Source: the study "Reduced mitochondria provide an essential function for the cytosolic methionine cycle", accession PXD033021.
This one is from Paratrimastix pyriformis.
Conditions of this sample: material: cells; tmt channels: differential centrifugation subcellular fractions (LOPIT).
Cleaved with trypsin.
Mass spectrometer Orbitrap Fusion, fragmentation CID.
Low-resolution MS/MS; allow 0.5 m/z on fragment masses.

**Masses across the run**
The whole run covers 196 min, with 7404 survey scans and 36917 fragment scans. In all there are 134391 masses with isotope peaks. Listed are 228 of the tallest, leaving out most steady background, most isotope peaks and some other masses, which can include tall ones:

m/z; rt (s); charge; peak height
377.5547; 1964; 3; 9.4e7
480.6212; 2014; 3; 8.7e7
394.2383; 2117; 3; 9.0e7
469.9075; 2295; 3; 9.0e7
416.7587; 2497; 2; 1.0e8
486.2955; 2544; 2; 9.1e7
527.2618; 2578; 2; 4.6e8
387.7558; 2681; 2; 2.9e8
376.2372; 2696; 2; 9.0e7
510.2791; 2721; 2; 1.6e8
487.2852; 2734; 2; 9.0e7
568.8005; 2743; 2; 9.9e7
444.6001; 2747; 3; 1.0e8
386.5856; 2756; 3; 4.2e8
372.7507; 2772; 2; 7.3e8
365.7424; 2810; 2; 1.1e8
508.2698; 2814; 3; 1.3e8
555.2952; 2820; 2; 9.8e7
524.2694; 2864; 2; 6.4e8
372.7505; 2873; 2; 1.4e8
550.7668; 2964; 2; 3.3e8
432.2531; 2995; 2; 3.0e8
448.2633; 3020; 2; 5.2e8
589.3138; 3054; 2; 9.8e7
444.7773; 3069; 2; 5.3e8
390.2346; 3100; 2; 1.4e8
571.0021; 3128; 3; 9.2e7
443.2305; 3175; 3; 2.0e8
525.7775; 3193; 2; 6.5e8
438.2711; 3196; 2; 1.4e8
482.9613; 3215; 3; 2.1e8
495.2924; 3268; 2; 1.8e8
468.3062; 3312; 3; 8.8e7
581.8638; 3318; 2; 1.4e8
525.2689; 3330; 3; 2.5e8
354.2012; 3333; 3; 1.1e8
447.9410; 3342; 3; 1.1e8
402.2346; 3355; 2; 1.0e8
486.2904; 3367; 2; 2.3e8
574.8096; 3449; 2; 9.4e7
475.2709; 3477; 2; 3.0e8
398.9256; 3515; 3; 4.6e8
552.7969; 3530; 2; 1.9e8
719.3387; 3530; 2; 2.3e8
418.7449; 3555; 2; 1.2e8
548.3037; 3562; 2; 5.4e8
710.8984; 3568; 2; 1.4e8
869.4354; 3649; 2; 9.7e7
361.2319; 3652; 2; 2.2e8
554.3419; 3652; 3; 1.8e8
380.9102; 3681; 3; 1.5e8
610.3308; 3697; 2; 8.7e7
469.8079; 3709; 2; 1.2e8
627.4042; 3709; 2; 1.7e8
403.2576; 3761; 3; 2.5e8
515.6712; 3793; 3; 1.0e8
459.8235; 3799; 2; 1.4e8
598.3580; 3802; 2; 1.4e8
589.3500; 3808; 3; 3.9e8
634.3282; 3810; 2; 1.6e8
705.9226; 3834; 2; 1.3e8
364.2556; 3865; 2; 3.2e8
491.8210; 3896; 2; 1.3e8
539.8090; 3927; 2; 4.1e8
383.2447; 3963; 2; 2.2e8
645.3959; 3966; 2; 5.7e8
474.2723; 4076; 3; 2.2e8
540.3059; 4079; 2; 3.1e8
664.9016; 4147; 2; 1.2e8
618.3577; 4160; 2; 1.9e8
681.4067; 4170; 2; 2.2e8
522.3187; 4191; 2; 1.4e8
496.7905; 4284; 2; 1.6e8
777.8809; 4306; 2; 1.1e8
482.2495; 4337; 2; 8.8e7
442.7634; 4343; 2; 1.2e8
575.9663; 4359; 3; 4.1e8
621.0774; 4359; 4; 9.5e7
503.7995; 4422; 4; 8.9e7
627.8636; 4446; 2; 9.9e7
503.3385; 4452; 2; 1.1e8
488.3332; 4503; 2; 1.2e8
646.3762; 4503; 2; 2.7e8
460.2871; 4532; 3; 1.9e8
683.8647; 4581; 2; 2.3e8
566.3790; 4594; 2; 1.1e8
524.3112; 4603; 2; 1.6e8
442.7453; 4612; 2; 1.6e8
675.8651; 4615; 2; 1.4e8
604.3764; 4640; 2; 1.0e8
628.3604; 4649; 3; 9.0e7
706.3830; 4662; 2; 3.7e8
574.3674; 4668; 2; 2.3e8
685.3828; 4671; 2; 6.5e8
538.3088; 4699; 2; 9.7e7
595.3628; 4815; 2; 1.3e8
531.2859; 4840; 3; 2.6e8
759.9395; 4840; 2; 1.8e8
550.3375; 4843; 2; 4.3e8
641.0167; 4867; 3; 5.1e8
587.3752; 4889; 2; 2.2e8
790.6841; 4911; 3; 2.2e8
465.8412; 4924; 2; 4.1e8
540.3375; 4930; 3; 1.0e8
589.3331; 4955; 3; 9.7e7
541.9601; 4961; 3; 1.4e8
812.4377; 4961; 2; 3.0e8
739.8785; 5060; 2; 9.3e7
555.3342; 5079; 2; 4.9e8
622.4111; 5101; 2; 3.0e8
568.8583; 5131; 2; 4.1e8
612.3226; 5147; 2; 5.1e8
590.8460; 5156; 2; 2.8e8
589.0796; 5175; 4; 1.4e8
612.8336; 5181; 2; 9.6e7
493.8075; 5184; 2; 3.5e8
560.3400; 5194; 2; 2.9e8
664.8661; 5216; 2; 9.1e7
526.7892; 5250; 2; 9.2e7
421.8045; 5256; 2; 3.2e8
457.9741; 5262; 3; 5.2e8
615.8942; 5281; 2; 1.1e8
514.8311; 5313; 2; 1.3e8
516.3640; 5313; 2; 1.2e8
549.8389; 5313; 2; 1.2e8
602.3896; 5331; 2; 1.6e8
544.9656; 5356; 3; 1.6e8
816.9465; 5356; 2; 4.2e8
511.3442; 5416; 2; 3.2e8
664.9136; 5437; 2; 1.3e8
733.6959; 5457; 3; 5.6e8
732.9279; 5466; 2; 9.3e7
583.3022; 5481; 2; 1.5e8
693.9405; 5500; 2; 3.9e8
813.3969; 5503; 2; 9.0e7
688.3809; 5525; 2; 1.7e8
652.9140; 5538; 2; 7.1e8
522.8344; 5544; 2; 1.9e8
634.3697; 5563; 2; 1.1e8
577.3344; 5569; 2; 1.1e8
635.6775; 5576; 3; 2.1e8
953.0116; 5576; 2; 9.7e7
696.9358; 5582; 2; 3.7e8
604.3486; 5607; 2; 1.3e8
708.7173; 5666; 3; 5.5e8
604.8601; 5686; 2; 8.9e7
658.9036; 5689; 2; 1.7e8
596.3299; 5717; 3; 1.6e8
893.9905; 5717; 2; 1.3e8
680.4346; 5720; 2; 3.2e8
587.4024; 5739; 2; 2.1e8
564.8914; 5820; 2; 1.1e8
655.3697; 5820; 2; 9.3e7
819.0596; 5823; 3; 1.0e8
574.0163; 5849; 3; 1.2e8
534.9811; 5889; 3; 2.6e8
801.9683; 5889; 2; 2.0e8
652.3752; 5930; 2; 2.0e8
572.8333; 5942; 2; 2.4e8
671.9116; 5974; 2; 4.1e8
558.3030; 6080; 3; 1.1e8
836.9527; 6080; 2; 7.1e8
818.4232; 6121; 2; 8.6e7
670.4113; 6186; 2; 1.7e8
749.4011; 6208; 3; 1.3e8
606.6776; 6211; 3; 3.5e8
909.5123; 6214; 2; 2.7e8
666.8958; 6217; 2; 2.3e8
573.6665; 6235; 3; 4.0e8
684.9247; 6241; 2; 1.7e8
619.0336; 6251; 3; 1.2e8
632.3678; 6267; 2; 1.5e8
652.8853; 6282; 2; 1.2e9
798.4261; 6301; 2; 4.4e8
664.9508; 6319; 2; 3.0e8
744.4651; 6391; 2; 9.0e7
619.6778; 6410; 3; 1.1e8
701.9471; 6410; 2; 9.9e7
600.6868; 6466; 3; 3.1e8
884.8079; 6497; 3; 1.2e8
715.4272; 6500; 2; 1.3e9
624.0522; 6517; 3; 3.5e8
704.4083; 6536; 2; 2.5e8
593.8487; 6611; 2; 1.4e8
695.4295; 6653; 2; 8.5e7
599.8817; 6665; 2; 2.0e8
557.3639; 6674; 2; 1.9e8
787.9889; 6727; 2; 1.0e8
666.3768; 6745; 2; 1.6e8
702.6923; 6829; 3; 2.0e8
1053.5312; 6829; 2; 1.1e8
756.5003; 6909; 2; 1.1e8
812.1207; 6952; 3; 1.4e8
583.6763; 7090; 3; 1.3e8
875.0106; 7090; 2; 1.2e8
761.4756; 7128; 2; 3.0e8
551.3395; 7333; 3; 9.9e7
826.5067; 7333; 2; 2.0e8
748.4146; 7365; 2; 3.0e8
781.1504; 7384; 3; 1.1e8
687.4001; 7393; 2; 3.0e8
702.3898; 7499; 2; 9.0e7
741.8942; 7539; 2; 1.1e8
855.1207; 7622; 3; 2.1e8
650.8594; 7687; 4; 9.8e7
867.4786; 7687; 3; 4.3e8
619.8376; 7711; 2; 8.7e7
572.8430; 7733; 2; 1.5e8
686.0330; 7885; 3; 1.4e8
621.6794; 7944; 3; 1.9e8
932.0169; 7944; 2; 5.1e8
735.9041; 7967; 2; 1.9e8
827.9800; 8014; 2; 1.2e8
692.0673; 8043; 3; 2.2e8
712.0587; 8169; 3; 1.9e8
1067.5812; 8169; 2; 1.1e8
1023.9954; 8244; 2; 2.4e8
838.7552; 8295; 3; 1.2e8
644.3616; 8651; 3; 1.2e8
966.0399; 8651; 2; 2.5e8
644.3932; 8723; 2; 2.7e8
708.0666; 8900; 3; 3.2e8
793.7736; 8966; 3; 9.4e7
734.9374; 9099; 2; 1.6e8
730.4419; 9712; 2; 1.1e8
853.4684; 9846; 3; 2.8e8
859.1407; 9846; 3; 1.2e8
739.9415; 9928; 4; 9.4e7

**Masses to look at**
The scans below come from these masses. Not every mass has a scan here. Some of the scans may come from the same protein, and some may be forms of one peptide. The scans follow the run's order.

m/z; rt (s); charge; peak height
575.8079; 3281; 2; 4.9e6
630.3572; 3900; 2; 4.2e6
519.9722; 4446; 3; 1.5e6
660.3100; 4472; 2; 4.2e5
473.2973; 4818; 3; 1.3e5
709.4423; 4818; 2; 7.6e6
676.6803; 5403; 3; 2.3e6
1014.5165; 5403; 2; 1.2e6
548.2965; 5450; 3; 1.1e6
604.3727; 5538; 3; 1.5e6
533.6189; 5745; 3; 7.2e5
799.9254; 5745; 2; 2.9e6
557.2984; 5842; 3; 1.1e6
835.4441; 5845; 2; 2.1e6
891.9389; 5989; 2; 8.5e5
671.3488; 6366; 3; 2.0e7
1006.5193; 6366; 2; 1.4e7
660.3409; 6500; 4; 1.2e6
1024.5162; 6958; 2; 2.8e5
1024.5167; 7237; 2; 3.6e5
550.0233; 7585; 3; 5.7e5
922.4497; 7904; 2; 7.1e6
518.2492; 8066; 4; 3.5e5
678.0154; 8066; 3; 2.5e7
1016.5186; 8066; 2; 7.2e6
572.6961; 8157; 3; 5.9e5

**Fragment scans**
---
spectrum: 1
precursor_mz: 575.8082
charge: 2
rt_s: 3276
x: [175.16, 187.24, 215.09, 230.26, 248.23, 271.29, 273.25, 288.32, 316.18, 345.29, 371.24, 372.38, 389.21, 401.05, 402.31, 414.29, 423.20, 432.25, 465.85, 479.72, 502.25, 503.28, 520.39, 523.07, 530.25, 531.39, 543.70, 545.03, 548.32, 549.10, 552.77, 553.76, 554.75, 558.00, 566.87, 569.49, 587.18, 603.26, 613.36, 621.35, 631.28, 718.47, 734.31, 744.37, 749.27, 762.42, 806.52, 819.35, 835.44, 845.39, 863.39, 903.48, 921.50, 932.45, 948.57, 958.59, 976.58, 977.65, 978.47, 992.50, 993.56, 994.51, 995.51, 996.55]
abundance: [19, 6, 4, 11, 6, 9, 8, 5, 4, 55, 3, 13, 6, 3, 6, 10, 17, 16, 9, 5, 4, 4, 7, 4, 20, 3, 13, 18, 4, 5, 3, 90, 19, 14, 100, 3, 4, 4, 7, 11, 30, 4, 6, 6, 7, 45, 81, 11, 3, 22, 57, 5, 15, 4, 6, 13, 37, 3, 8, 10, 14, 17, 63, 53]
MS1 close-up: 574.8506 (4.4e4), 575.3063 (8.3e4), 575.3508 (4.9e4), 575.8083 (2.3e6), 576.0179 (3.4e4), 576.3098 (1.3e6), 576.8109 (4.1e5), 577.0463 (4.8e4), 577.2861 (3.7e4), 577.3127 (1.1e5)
Ions assigned: 175.16: y1 +R, 288.32: y2 +L, 389.21: y3 +T, 520.39: y4 +M, 621.35: y5 +T, 806.52: y7 +GQ, 345.29: b1 +(+229.16)-D, 402.31: b2 +G, 530.25: b3 +Q, 631.28: b4 +T, 762.42: b5 +M, 863.39: b6 +T, 976.58: b7 +L, 271.29: y2-NH3, 371.24: y3-H2O, 372.38: y3-NH3, 613.36: b4-H2O, 744.37: b5-H2O, 845.39: b6-H2O, 958.59: b7-H2O, 835.44: a6, 948.57: a7, 566.87: parent-H2O 2+, 531.39: b3 isotope, 977.65: b7 isotope
Leading candidate: (+229.16)-DGQTMTLR, 99%

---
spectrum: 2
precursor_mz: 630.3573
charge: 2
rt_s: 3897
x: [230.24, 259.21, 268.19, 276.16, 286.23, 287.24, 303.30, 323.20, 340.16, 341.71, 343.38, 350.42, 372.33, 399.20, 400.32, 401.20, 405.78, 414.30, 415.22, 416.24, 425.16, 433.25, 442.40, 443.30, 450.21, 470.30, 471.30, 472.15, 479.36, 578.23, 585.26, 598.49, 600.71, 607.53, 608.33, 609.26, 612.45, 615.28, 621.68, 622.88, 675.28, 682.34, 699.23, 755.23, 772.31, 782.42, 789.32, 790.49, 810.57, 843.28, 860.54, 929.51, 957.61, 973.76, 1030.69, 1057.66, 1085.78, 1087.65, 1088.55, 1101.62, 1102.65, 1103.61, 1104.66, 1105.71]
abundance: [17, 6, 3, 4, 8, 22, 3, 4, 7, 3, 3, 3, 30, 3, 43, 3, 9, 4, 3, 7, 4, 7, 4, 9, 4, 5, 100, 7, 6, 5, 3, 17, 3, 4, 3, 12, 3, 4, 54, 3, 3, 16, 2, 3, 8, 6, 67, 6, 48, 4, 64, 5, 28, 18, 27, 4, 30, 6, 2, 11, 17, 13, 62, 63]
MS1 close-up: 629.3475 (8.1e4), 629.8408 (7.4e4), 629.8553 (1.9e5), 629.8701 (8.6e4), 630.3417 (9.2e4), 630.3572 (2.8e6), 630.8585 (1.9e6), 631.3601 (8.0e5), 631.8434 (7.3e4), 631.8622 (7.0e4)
Ions assigned: 303.30: y2 +QR, 450.21: y3 +F, 578.23: y4 +Q, 789.32: y6 +PN, 860.54: y7 +A, 973.76: y8 +I, 287.24: b1 +(+229.16)-G, 400.32: b2 +I, 471.30: b3 +A, 682.34: b5 +PN, 810.57: b6 +Q, 957.61: b7 +F, 1085.78: b8 +Q, 286.23: y2-NH3, 433.25: y3-NH3, 675.28: y5-NH3, 259.21: a1, 372.33: a2, 443.30: a3, 1057.66: a8, 621.68: parent-H2O 2+, 401.20: b2 isotope, 472.15: b3 isotope, 790.49: y6 isotope
Leading candidate: (+229.16)-GIAPNQFQR, 99%

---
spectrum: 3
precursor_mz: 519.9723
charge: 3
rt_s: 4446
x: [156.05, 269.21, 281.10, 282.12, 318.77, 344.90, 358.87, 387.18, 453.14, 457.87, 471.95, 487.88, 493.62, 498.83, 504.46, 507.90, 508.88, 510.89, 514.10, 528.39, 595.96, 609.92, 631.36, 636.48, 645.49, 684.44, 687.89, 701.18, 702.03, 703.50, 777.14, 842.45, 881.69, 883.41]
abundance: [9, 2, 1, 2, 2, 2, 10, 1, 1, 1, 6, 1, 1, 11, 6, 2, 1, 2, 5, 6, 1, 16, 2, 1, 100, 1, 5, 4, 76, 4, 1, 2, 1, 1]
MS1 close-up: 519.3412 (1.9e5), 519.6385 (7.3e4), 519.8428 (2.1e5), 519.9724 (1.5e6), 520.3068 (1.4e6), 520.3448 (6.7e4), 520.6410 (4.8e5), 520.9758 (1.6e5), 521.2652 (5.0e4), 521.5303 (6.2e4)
Ions assigned: 156.05: y1 +H, 842.45: y7, 358.87: b2 2+ +(+229.16)-K(+229.16)E, 471.95: b4 2+ +PE, 528.39: b5 2+ +I, 609.92: b6 2+ +Y, 645.49: b7 2+ +A, 702.03: b8 2+ +I, 514.10: parent-H2O 3+
Leading candidate: (+229.16)-K(+229.16)EPEIYAIH, 99%

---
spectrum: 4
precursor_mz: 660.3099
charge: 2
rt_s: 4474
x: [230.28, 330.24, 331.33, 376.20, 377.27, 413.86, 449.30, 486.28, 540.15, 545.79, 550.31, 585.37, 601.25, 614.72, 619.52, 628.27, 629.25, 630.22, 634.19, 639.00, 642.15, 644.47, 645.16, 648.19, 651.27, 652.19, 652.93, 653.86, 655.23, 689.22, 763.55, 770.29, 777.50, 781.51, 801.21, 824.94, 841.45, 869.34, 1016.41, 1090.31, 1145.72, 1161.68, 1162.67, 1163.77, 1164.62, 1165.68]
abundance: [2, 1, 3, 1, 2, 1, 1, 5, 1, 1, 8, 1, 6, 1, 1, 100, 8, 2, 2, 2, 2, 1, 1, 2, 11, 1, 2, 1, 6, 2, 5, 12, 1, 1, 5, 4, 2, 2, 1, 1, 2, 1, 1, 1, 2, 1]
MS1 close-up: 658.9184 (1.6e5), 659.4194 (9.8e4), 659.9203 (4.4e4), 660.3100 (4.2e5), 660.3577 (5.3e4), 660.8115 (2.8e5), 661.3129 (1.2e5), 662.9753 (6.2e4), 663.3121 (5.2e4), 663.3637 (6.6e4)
Ions assigned: 550.31: y4, 655.23: b3 +(+229.16)-FYD, 770.29: b4 +D, 869.34: b5 +V, 648.19: y5-NH3, 651.27: parent-H2O 2+
Leading candidate: (+229.16)-FYDDVM(+15.99)ER, 90%

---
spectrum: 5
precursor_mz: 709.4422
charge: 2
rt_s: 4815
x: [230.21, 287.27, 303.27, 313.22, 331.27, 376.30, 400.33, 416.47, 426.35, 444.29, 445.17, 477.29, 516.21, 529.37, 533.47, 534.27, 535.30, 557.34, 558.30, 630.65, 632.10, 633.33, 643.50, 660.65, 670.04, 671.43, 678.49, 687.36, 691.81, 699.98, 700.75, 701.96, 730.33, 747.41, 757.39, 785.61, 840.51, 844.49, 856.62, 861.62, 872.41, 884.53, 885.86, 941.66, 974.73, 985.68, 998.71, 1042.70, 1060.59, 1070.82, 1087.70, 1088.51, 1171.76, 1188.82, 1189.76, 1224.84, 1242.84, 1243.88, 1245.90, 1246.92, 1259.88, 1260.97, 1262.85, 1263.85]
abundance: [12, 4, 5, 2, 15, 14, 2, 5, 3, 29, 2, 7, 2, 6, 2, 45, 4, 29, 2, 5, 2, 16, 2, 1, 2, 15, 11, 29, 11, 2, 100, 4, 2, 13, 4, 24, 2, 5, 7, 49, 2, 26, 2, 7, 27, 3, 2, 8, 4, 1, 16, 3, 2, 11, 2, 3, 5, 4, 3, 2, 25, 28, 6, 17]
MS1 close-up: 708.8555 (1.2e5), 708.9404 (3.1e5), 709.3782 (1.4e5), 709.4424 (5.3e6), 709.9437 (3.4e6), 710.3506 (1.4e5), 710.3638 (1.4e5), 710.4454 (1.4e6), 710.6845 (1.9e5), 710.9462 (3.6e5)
Ions assigned: 376.30: y1 +K(+229.16), 477.29: y2 +T, 534.27: y3 +G, 633.33: y4 +V, 747.41: y5 +N, 861.62: y6 +N, 974.73: y7 +I, 1087.70: y8 +L, 331.27: b1 +(+229.16)-T, 444.29: b2 +L, 557.34: b3 +I, 671.43: b4 +N, 785.61: b5 +N, 884.53: b6 +V, 941.66: b7 +G, 1042.70: b8 +T, 730.33: y5-NH3, 844.49: y6-NH3, 426.35: b2-H2O, 303.27: a1, 416.47: a2, 529.37: a3, 757.39: a5, 856.62: a6, 700.75: parent-H2O 2+, 445.17: b2 isotope, 535.30: y3 isotope, 558.30: b3 isotope, 1088.51: y8 isotope
Leading candidate: (+229.16)-TLINNVGTK(+229.16), 99%

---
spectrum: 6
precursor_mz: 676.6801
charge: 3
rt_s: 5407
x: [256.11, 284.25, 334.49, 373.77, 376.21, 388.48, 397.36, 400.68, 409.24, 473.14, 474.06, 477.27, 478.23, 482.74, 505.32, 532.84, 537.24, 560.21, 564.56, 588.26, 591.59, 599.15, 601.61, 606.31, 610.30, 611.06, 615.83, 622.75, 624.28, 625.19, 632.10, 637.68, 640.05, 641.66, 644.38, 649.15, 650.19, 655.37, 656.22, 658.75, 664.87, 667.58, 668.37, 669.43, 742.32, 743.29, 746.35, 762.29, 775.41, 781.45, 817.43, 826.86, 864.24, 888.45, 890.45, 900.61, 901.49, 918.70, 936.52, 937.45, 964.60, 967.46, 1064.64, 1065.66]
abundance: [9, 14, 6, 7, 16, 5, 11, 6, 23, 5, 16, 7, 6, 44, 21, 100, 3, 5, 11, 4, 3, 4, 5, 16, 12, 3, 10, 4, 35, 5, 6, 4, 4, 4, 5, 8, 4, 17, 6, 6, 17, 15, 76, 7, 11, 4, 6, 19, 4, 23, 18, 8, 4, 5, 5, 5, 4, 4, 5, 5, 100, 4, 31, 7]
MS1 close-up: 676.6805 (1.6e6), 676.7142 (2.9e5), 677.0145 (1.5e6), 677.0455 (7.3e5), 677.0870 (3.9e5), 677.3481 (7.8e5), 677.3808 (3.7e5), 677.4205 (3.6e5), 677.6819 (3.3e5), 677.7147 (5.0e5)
Ions assigned: 505.32: y2 +EK(+229.16), 668.37: y3 +Y, 781.45: y4 +I, 967.46: y5 +W, 1064.64: y6 +P, 532.84: y6 2+, 606.31: y7 2+ +M(+15.99), 746.35: b5, 817.43: b6 +A, 409.24: b6 2+, 964.60: b7 +M(+15.99), 482.74: b7 2+, 624.28: b9 2+ +PW, 762.29: b11 2+ +IY, 826.86: b12 2+ +E, 376.21: y1 or a2, 669.43: y3 isotope, 1065.66: y6 isotope
Leading candidate: (+229.16)-SSNNNAM(+15.99)PWIYEK(+229.16), 99%

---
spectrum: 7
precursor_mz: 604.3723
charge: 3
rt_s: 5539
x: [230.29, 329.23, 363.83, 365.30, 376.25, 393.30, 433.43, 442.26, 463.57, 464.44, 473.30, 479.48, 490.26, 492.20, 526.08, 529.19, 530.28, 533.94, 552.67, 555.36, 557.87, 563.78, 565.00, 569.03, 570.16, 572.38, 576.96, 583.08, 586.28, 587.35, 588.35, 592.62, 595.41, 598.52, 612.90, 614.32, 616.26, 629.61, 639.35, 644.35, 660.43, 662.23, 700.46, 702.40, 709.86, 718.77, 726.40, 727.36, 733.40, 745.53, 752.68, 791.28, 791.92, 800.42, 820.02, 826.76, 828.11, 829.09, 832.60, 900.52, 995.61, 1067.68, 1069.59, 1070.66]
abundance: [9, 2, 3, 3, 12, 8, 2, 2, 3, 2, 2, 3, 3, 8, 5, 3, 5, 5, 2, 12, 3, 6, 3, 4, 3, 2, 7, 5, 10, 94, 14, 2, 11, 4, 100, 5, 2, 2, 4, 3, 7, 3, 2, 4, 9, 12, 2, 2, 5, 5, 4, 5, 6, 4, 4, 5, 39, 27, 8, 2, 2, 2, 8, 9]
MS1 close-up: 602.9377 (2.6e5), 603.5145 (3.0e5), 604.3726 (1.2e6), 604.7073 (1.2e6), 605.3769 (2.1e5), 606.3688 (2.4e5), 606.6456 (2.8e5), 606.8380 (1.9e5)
Ions assigned: 376.25: y1 +K(+229.16), 490.26: y2 +N, 587.35: y3 +P, 702.40: y4 +D, 530.28: y5 2+ +K(+229.16), 660.43: y7 2+ +FL, 393.30: b1 +(+229.16)-Y, 492.20: b2 +V, 639.35: b3 +F, 555.36: b5 2+ +LK(+229.16), 612.90: b6 2+ +D, 718.77: b8 2+ +PN, 365.30: a1, 588.35: y3 isotope
Leading candidate: (+229.16)-YVFLK(+229.16)DPNK(+229.16), 99%

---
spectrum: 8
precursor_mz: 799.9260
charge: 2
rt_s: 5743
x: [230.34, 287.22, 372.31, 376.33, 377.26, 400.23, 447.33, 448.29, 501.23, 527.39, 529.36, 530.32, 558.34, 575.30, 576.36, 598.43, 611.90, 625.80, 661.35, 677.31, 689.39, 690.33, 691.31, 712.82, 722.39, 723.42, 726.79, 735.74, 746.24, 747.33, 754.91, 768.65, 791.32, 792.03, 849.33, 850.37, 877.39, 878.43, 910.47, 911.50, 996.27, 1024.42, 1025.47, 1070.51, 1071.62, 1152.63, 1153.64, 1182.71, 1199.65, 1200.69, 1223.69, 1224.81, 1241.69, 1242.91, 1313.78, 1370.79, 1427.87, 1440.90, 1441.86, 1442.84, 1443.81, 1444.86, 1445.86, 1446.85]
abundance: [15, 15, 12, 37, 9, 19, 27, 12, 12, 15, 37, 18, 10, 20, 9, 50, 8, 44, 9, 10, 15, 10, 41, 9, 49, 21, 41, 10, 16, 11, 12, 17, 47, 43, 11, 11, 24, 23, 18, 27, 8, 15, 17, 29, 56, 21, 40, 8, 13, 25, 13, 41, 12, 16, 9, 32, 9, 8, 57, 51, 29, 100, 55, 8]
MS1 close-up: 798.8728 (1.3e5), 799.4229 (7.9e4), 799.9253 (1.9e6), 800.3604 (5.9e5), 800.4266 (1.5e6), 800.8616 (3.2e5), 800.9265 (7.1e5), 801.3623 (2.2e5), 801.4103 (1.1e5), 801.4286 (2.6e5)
Ions assigned: 376.33: y1 +K(+229.16), 447.33: y2 +A, 575.30: y3 +Q, 722.39: y4 +F, 910.47: y6 +GM, 1070.51: y7 +C(+57.02), 1199.65: y8 +E, 287.22: b1 +(+229.16)-G, 400.23: b2 +L, 529.36: b3 +E, 689.39: b4 +C(+57.02), 746.24: b5 +G, 877.39: b6 +M, 1024.42: b7 +F, 1152.63: b8 +Q, 1223.69: b9 +A, 558.34: y3-NH3, 372.31: a2, 501.23: a3, 661.35: a4, 791.32: parent-H2O 2+, 377.26: y1 isotope, 530.32: b3 isotope, 576.36: y3 isotope, 723.42: y4 isotope
Leading candidate: (+229.16)-GLEC(+57.02)GMFQAK(+229.16), 99%

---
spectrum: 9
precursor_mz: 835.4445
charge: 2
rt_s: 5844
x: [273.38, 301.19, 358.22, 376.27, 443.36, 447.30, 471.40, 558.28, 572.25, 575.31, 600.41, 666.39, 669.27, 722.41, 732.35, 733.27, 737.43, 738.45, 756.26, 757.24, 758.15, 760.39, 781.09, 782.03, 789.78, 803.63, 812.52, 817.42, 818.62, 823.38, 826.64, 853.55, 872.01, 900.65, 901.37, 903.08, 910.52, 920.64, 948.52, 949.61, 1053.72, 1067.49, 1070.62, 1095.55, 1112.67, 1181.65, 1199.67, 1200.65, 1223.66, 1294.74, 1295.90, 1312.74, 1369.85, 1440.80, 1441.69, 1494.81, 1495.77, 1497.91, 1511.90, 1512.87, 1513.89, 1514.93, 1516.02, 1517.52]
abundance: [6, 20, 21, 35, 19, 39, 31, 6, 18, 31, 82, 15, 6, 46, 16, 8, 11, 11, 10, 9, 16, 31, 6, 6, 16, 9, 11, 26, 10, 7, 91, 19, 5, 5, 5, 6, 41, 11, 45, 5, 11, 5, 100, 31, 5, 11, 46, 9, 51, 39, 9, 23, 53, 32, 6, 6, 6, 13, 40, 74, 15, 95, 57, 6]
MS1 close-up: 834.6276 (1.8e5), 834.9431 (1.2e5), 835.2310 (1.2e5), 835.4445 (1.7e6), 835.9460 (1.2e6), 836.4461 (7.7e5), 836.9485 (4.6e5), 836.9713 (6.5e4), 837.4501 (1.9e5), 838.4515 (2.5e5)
Compared with scan 8, the neutral mass is about 71.04 Da heavier. Shared peaks include that scan's y1, y2, y3, y4, y6, y7 and y8. Shifted by that mass: that scan's b1 to 358.22 (b2 here), b2 to 471.40 (b3 here), b3 to 600.41 (b4 here), b4 to 760.39 (b5 here), b5 to 817.42 (b6 here).
Ions assigned: 376.27: y1 +K(+229.16), 447.30: y2 +A, 575.31: y3 +Q, 722.41: y4 +F, 853.55: y5 +M, 910.52: y6 +G, 1070.62: y7 +C(+57.02), 1199.67: y8 +E, 1312.74: y9 +L, 1369.85: y10 +G, 301.19: b1 +(+229.16)-A, 358.22: b2 +G, 471.40: b3 +L, 600.41: b4 +E, 760.39: b5 +C(+57.02), 817.42: b6 +G, 948.52: b7 +M, 1095.55: b8 +F, 1223.66: b9 +Q, 1294.74: b10 +A, 558.28: y3-NH3, 1181.65: y8-H2O, 273.38: a1, 443.36: a3, 1067.49: a8, 826.64: parent-H2O 2+, 818.62: b6 isotope, 949.61: b7 isotope, 1200.65: y8 isotope, 1295.90: b10 isotope
Leading candidate: (+229.16)-AGLEC(+57.02)GMFQAK(+229.16), 99%

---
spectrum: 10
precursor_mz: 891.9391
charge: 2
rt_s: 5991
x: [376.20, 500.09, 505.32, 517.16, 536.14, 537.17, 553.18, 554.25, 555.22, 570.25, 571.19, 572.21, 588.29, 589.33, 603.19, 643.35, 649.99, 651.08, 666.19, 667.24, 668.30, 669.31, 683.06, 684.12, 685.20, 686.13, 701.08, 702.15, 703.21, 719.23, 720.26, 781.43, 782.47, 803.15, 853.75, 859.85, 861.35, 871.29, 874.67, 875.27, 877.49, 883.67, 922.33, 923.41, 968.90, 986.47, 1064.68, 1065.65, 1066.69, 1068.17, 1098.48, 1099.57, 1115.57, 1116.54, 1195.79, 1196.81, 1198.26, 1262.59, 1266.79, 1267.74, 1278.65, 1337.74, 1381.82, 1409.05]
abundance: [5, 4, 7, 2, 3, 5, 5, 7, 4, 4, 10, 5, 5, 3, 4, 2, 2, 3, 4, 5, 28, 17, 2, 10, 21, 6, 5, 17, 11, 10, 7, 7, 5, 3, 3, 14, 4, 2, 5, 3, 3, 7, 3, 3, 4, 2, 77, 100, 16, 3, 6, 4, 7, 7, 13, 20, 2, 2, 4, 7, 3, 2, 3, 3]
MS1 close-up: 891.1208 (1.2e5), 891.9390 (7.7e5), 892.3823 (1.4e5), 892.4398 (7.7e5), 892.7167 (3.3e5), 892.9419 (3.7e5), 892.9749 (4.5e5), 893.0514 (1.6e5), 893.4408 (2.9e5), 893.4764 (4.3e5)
Against scan 6, this peptide measures about 245.15 Da lighter. Shared peaks include that scan's y2, y3, y4 and y6. Moved by the same mass: scan 6's b7 to 719.23.
Ions assigned: 376.20: y1 +K(+229.16), 505.32: y2 +E, 668.30: y3 +Y, 781.43: y4 +I, 1064.68: y6 +PW, 1195.79: y7 +M, 1266.79: y8 +A, 517.16: b5, 588.29: b6 +A, 719.23: b7 +M, 1115.57: b10 +PWI, 1278.65: b11 +Y, 500.09: b5-NH3, 570.25: b6-H2O, 571.19: b6-NH3, 702.15: b7-NH3, 1098.48: b10-NH3, 572.21: b6-NH3 isotope, 589.33: b6 isotope, 1099.57: b10-NH3 isotope
Leading candidate: SSNNNAMPWIYEK(+229.16), 99%

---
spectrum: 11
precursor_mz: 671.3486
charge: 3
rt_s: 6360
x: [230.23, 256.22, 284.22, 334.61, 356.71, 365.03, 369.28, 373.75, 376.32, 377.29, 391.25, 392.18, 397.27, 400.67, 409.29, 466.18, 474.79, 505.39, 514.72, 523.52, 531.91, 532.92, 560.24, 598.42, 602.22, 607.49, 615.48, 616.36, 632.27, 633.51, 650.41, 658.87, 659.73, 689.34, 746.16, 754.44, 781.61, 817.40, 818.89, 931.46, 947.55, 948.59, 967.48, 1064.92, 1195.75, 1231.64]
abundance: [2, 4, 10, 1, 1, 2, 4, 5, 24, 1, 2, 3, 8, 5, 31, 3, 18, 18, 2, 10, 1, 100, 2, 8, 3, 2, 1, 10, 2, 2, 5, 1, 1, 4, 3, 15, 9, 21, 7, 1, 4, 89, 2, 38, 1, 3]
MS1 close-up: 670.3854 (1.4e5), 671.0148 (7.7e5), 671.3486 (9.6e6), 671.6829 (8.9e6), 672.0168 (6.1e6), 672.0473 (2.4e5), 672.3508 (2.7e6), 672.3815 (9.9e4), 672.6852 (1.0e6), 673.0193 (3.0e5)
Compared with scan 10, this peptide measures about 229.16 Da heavier. Recurring here: scan 10's y1, y2, y4, y6 and y7. Shifted by that mass: that scan's b6 to 817.40, b7 to 948.59.
Ions assigned: 376.32: y1 +K(+229.16), 505.39: y2 +E, 781.61: y4 +IY, 1064.92: y6 +PW, 532.92: y6 2+, 1195.75: y7 +M, 598.42: y7 2+, 373.75: b5 2+, 817.40: b6 +A, 409.29: b6 2+, 948.59: b7 +M, 474.79: b7 2+, 523.52: b8 2+ +P, 1231.64: b9 +W, 616.36: b9 2+, 754.44: b11 2+ +IY, 818.89: b12 2+ +E, 650.41: y3-H2O, 607.49: b9-H2O 2+, 377.29: y1 isotope
Leading candidate: (+229.16)-SSNNNAMPWIYEK(+229.16), 99%

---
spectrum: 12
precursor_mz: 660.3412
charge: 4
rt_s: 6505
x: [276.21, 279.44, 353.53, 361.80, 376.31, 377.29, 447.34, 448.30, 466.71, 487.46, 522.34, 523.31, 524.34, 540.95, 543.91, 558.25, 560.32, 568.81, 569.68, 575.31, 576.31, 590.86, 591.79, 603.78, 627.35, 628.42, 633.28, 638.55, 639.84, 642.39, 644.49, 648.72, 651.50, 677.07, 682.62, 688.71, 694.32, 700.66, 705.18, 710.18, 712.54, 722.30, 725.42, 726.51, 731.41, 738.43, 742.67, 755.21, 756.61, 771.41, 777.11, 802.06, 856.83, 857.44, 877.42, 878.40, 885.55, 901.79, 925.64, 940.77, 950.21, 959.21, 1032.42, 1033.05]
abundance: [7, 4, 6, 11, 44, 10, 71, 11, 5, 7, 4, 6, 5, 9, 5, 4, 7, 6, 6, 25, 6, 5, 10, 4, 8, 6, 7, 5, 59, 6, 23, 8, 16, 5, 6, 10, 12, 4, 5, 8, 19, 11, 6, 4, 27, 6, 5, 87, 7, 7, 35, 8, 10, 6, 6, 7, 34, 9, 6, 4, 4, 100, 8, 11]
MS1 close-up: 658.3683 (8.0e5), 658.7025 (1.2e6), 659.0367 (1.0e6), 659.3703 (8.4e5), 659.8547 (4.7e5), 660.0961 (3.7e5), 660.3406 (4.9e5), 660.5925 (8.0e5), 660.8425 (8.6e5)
Compared with scan 9, the neutral mass is about 968.46 Da heavier. Shared peaks include that scan's y1, y2, y3 and y4.
Ions assigned: 376.31: y1 +K(+229.16), 447.34: y2 +A, 575.31: y3 +Q, 722.30: y4 +F, 361.80: y4 2+, 591.79: b8 2+, 627.35: b9 2+ +A, 712.54: b11 2+ +GL, 777.11: b12 2+ +E, 856.83: b13 2+ +C(+57.02), 885.55: b14 2+ +G, 959.21: b15 2+ +M(+15.99), 377.29: y1 isotope, 448.30: y2 isotope, 576.31: y3 isotope
Leading candidate: (+229.16)-EPEIYAIHAGLEC(+57.02)GM(+15.99)FQAK(+229.16), 99%

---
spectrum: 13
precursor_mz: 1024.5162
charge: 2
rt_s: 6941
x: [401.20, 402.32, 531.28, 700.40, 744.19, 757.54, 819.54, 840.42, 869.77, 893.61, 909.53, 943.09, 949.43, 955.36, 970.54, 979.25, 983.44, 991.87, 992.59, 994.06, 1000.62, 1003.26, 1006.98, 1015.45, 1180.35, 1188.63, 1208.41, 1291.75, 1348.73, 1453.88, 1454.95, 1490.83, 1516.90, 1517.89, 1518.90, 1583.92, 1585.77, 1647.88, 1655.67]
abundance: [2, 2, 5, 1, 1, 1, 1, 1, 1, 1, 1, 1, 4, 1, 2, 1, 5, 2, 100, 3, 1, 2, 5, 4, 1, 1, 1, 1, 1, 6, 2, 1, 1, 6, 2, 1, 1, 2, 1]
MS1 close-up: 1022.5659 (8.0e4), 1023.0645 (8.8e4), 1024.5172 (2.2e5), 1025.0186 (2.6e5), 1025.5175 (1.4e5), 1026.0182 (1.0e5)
Ions assigned: 401.20: y3 +PER, 1517.89: y13, 531.28: b3 +(+229.16)-TAE, 1348.73: b10, 1647.88: b13 +SVL, 1518.90: y13 isotope
Leading candidate: (+229.16)-TAEPEM(+15.99)ELAMSVLPER, 80% or (+229.16)-TAEPEMELAM(+15.99)SVLPER, 10%
Localization is not certain.

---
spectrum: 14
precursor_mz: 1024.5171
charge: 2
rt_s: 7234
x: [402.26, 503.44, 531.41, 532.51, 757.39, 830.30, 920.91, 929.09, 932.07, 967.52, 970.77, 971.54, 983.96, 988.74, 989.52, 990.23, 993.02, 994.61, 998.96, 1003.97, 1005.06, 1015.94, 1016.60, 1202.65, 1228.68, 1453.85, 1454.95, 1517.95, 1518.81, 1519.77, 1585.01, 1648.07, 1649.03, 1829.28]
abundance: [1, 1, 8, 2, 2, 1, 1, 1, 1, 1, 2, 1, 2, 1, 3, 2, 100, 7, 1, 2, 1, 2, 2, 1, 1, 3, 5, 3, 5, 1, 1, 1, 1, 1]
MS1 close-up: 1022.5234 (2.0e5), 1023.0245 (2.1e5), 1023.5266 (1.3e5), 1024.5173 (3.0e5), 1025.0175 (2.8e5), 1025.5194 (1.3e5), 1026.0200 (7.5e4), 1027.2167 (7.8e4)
Ions assigned: 1517.95: y13, 531.41: b3 +(+229.16)-TAE, 532.51: b3 isotope
Leading candidate: (+229.16)-TAEPEM(+15.99)ELAMSVLPER, 70% or (+229.16)-TAEPEMELAM(+15.99)SVLPER, 20%
Localization is not certain.

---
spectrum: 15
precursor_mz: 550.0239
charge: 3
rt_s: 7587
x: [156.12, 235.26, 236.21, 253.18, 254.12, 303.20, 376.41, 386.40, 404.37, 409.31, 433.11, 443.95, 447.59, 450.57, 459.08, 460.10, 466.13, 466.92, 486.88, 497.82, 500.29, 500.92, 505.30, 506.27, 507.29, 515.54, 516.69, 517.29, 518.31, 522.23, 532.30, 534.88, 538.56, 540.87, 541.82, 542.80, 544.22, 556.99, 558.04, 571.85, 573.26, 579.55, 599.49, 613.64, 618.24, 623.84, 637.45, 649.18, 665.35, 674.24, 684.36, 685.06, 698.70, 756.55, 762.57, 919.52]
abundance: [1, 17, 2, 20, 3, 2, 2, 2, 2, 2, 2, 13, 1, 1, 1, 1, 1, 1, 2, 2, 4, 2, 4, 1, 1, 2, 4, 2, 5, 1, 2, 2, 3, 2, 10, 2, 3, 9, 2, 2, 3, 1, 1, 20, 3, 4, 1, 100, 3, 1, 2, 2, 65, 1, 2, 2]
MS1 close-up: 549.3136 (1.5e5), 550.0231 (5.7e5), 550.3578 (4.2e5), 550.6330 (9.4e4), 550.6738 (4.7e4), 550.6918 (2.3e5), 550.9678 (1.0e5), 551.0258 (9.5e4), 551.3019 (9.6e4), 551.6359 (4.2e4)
Ions assigned: 253.18: y2 +PH, 443.95: b4 2+, 500.29: b5 2+ +L, 556.99: b6 2+ +I, 613.64: b7 2+ +L, 649.18: b8 2+ +A, 698.70: b9 2+ +V, 235.26: y2-H2O, 486.88: y9-H2O 2+, 544.22: parent-H2O 3+
Leading candidate: (+229.16)-K(+229.16)ALDLILAVPH, 99%

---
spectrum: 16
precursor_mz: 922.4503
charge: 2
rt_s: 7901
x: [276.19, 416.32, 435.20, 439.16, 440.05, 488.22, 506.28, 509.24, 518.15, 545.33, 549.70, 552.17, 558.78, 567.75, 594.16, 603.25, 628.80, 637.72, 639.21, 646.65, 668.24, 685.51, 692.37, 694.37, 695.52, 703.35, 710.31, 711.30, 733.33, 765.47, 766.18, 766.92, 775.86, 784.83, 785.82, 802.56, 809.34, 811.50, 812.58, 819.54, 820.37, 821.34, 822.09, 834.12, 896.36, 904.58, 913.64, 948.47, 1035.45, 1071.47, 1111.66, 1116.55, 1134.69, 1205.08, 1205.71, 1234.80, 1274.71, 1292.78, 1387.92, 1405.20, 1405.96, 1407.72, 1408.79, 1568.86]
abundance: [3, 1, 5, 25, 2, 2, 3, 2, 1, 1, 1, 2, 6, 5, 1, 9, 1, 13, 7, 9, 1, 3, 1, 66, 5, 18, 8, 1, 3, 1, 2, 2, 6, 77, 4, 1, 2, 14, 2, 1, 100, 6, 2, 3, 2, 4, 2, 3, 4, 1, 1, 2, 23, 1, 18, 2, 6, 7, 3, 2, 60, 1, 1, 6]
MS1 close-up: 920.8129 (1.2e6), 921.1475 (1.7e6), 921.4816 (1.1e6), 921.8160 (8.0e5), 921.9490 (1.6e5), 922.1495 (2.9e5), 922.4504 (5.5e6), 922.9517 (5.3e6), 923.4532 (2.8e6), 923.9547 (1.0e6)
Ions assigned: -
Leading candidate: unknown

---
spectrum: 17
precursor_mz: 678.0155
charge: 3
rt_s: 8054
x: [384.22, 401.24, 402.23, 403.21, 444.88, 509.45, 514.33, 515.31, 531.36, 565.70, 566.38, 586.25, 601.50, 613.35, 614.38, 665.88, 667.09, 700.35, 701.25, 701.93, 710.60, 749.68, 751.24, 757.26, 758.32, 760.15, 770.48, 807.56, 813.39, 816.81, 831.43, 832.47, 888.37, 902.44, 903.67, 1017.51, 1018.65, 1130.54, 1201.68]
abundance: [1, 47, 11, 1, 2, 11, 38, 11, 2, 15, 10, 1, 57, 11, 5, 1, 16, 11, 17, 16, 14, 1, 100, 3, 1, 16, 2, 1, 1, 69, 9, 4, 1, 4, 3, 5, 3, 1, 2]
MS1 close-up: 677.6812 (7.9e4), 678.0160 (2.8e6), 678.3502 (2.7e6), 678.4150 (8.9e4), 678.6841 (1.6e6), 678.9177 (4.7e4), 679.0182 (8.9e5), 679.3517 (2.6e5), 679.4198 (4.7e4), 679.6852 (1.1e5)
Ions assigned: 401.24: y3 +PER, 514.33: y4 +L, 613.35: y5 +V, 700.35: y6 +S, 831.43: y7 +M, 902.44: y8 +A, 751.24: y13 2+, 531.36: b3 +(+229.16)-TAE, 757.26: b5 +PE, 888.37: b6 +M, 444.88: b6 2+, 1017.51: b7 +E, 509.45: b7 2+, 1130.54: b8 +L, 565.70: b8 2+, 1201.68: b9 +A, 601.50: b9 2+, 667.09: b10 2+ +M, 710.60: b11 2+ +S, 760.15: b12 2+ +V, 816.81: b13 2+ +L, 701.25: b11-H2O 2+, 515.31: y4 isotope, 614.38: y5 isotope, 758.32: b5 isotope, 832.47: y7 isotope, 1018.65: b7 isotope
Leading candidate: (+229.16)-TAEPEMELAMSVLPER, 99%

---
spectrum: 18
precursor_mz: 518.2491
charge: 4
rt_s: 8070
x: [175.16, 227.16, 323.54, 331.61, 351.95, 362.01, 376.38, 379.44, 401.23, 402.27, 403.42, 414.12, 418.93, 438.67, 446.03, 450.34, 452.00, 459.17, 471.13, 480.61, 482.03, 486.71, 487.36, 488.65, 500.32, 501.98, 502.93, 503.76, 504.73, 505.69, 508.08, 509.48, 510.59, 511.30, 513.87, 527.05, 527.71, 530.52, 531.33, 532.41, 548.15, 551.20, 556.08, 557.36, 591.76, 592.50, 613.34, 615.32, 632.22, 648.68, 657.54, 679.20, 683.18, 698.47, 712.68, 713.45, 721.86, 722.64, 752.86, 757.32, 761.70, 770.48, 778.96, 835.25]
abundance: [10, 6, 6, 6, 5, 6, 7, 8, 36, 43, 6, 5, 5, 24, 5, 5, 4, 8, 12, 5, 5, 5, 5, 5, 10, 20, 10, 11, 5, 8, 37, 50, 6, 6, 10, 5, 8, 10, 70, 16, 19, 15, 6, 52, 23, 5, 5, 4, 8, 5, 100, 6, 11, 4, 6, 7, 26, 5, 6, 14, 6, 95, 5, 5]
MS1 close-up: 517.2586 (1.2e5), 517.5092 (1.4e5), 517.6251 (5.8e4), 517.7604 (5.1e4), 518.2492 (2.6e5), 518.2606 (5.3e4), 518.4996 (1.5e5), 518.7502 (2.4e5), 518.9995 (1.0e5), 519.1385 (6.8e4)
Compared with scan 17, this peptide measures about 37.94 Da heavier. Shared peaks include scan 17's b3, b5, y3 and y5. Moved by the same mass, divided by the ion's charge: that scan's y13 2+ to 770.48.
Ions assigned: 175.16: y1 +R, 401.23: y3 +PE, 613.34: y5 +VL, 508.08: y9 2+, 591.76: y10 2+ +E(+37.95), 657.54: y11 2+ +M, 721.86: y12 2+ +E, 770.48: y13 2+ +P, 402.27: b2 +(+229.16)-TA, 531.33: b3 +E, 757.32: b5 +PE, 513.87: parent-H2O 4+, 403.42: b2 isotope, 532.41: b3 isotope
Leading candidate: (+229.16)-TAEPEMELAMSVLPER + a calcium ion in place of two protons (+37.947 Da) (site open), 90%

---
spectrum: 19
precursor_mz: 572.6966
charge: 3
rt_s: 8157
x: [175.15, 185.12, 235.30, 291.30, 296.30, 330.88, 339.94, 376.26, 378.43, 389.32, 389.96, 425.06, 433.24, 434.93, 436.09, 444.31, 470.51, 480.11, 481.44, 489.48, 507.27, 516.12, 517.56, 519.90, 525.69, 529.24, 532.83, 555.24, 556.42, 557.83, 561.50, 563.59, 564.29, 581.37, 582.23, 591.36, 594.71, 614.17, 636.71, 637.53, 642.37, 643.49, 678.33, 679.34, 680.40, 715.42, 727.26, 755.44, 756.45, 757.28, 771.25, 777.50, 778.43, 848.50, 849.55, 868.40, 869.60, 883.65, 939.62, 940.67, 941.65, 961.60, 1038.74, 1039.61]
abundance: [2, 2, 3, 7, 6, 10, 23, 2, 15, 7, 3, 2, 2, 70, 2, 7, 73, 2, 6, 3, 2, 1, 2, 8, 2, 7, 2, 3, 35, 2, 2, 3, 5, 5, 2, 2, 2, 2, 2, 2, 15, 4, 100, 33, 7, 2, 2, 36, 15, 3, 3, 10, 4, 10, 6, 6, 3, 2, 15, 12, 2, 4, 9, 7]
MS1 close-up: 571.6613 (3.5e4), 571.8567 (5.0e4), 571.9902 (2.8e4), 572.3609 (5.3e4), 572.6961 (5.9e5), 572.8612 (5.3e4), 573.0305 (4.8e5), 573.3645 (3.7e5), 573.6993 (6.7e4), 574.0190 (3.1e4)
Ions assigned: 444.31: y4, 581.37: y5 +H, 291.30: y5 2+, 678.33: y6 +P, 339.94: y6 2+, 777.50: y7 +V, 389.32: y7 2+, 848.50: y8 +A, 961.60: y9 +L, 481.44: y9 2+, 529.24: b3 +(+229.16)-ALD, 642.37: b4 +L, 755.44: b5 +I, 378.43: b5 2+, 939.62: b7 +LA, 470.51: b7 2+, 1038.74: b8 +V, 519.90: b8 2+, 564.29: y5-NH3, 434.93: y12 3+ or b6 2+, 582.23: y5 isotope, 643.49: b4 isotope, 679.34: y6 isotope, 756.45: b5 isotope, 778.43: y7 isotope, 849.55: y8 isotope, 1039.61: b8 isotope
Leading candidate: (+229.16)-ALDLILAVPHGVLR, 99%

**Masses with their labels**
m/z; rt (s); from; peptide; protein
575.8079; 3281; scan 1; (+229.16)-DGQTMTLR; Eukaryotic translation initiation factor 3 subunit D (A0ABQ8U1R2)
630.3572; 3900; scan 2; (+229.16)-GIAPNQFQR; Eukaryotic translation initiation factor 3 subunit D (A0ABQ8U1R2)
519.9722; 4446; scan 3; (+229.16)-K(+229.16)EPEIYAIH; Aminoacyl-histidine dipeptidase (A0ABQ8UIW2)
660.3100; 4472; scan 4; (+229.16)-FYDDVM(+15.99)ER; Eukaryotic translation initiation factor 3 subunit D (A0ABQ8U1R2)
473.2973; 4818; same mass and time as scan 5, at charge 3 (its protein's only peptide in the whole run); (+229.16)-TLINNVGTK(+229.16); Uncharacterized protein (A0ABQ8UTJ9) (rests on one peptide)
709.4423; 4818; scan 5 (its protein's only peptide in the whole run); (+229.16)-TLINNVGTK(+229.16); Uncharacterized protein (A0ABQ8UTJ9) (rests on one peptide)
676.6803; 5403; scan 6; (+229.16)-SSNNNAM(+15.99)PWIYEK(+229.16); Aminoacyl-histidine dipeptidase (A0ABQ8UIW2)
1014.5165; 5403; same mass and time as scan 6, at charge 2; (+229.16)-SSNNNAM(+15.99)PWIYEK(+229.16); Aminoacyl-histidine dipeptidase (A0ABQ8UIW2)
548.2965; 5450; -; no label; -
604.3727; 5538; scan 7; (+229.16)-YVFLK(+229.16)DPNK(+229.16); Eukaryotic translation initiation factor 3 subunit D (A0ABQ8U1R2)
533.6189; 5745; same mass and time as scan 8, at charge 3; (+229.16)-GLEC(+57.02)GMFQAK(+229.16); Aminoacyl-histidine dipeptidase (A0ABQ8UIW2)
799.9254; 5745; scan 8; (+229.16)-GLEC(+57.02)GMFQAK(+229.16); Aminoacyl-histidine dipeptidase (A0ABQ8UIW2)
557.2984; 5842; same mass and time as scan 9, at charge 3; (+229.16)-AGLEC(+57.02)GMFQAK(+229.16); Aminoacyl-histidine dipeptidase (A0ABQ8UIW2)
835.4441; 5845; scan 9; (+229.16)-AGLEC(+57.02)GMFQAK(+229.16); Aminoacyl-histidine dipeptidase (A0ABQ8UIW2)
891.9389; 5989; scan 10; SSNNNAMPWIYEK(+229.16); Aminoacyl-histidine dipeptidase (A0ABQ8UIW2)
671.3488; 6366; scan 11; (+229.16)-SSNNNAMPWIYEK(+229.16); Aminoacyl-histidine dipeptidase (A0ABQ8UIW2)
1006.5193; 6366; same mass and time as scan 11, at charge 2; (+229.16)-SSNNNAMPWIYEK(+229.16); Aminoacyl-histidine dipeptidase (A0ABQ8UIW2)
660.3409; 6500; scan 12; (+229.16)-EPEIYAIHAGLEC(+57.02)GM(+15.99)FQAK(+229.16); Aminoacyl-histidine dipeptidase (A0ABQ8UIW2)
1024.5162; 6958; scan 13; (+229.16)-TAEPEM(+15.99)ELAMSVLPER (site uncertain); Aminoacyl-histidine dipeptidase (A0ABQ8UIW2)
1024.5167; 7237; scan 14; (+229.16)-TAEPEM(+15.99)ELAMSVLPER (site uncertain); Aminoacyl-histidine dipeptidase (A0ABQ8UIW2)
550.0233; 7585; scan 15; (+229.16)-K(+229.16)ALDLILAVPH; Aminoacyl-histidine dipeptidase (A0ABQ8UIW2)
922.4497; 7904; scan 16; no label; -
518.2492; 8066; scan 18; (+229.16)-TAEPEMELAMSVLPER + a calcium ion in place of two protons (+37.947 Da) (site open); Aminoacyl-histidine dipeptidase (A0ABQ8UIW2)
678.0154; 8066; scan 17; (+229.16)-TAEPEMELAMSVLPER; Aminoacyl-histidine dipeptidase (A0ABQ8UIW2)
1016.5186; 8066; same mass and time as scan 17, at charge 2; (+229.16)-TAEPEMELAMSVLPER; Aminoacyl-histidine dipeptidase (A0ABQ8UIW2)
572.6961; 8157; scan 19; (+229.16)-ALDLILAVPHGVLR; Aminoacyl-histidine dipeptidase (A0ABQ8UIW2)

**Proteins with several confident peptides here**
- Scans 1, 2, 4 and 7: 4 peptides of Eukaryotic translation initiation factor 3 subunit D (PAPYR_12532, A0ABQ8U1R2). These scans cover residues 126-134, 194-201, 376-383 and 491-499 of its 531 residues.
- Scans 3, 6, 8, 9, 10, 11, 12, 13, 14, 15, 17, 18 and 19: 8 peptides of Aminoacyl-histidine dipeptidase (PAPYR_4967, A0ABQ8UIW2). These scans cover residues 301-316, 328-342, 379-391 and 435-454 of its 497 residues.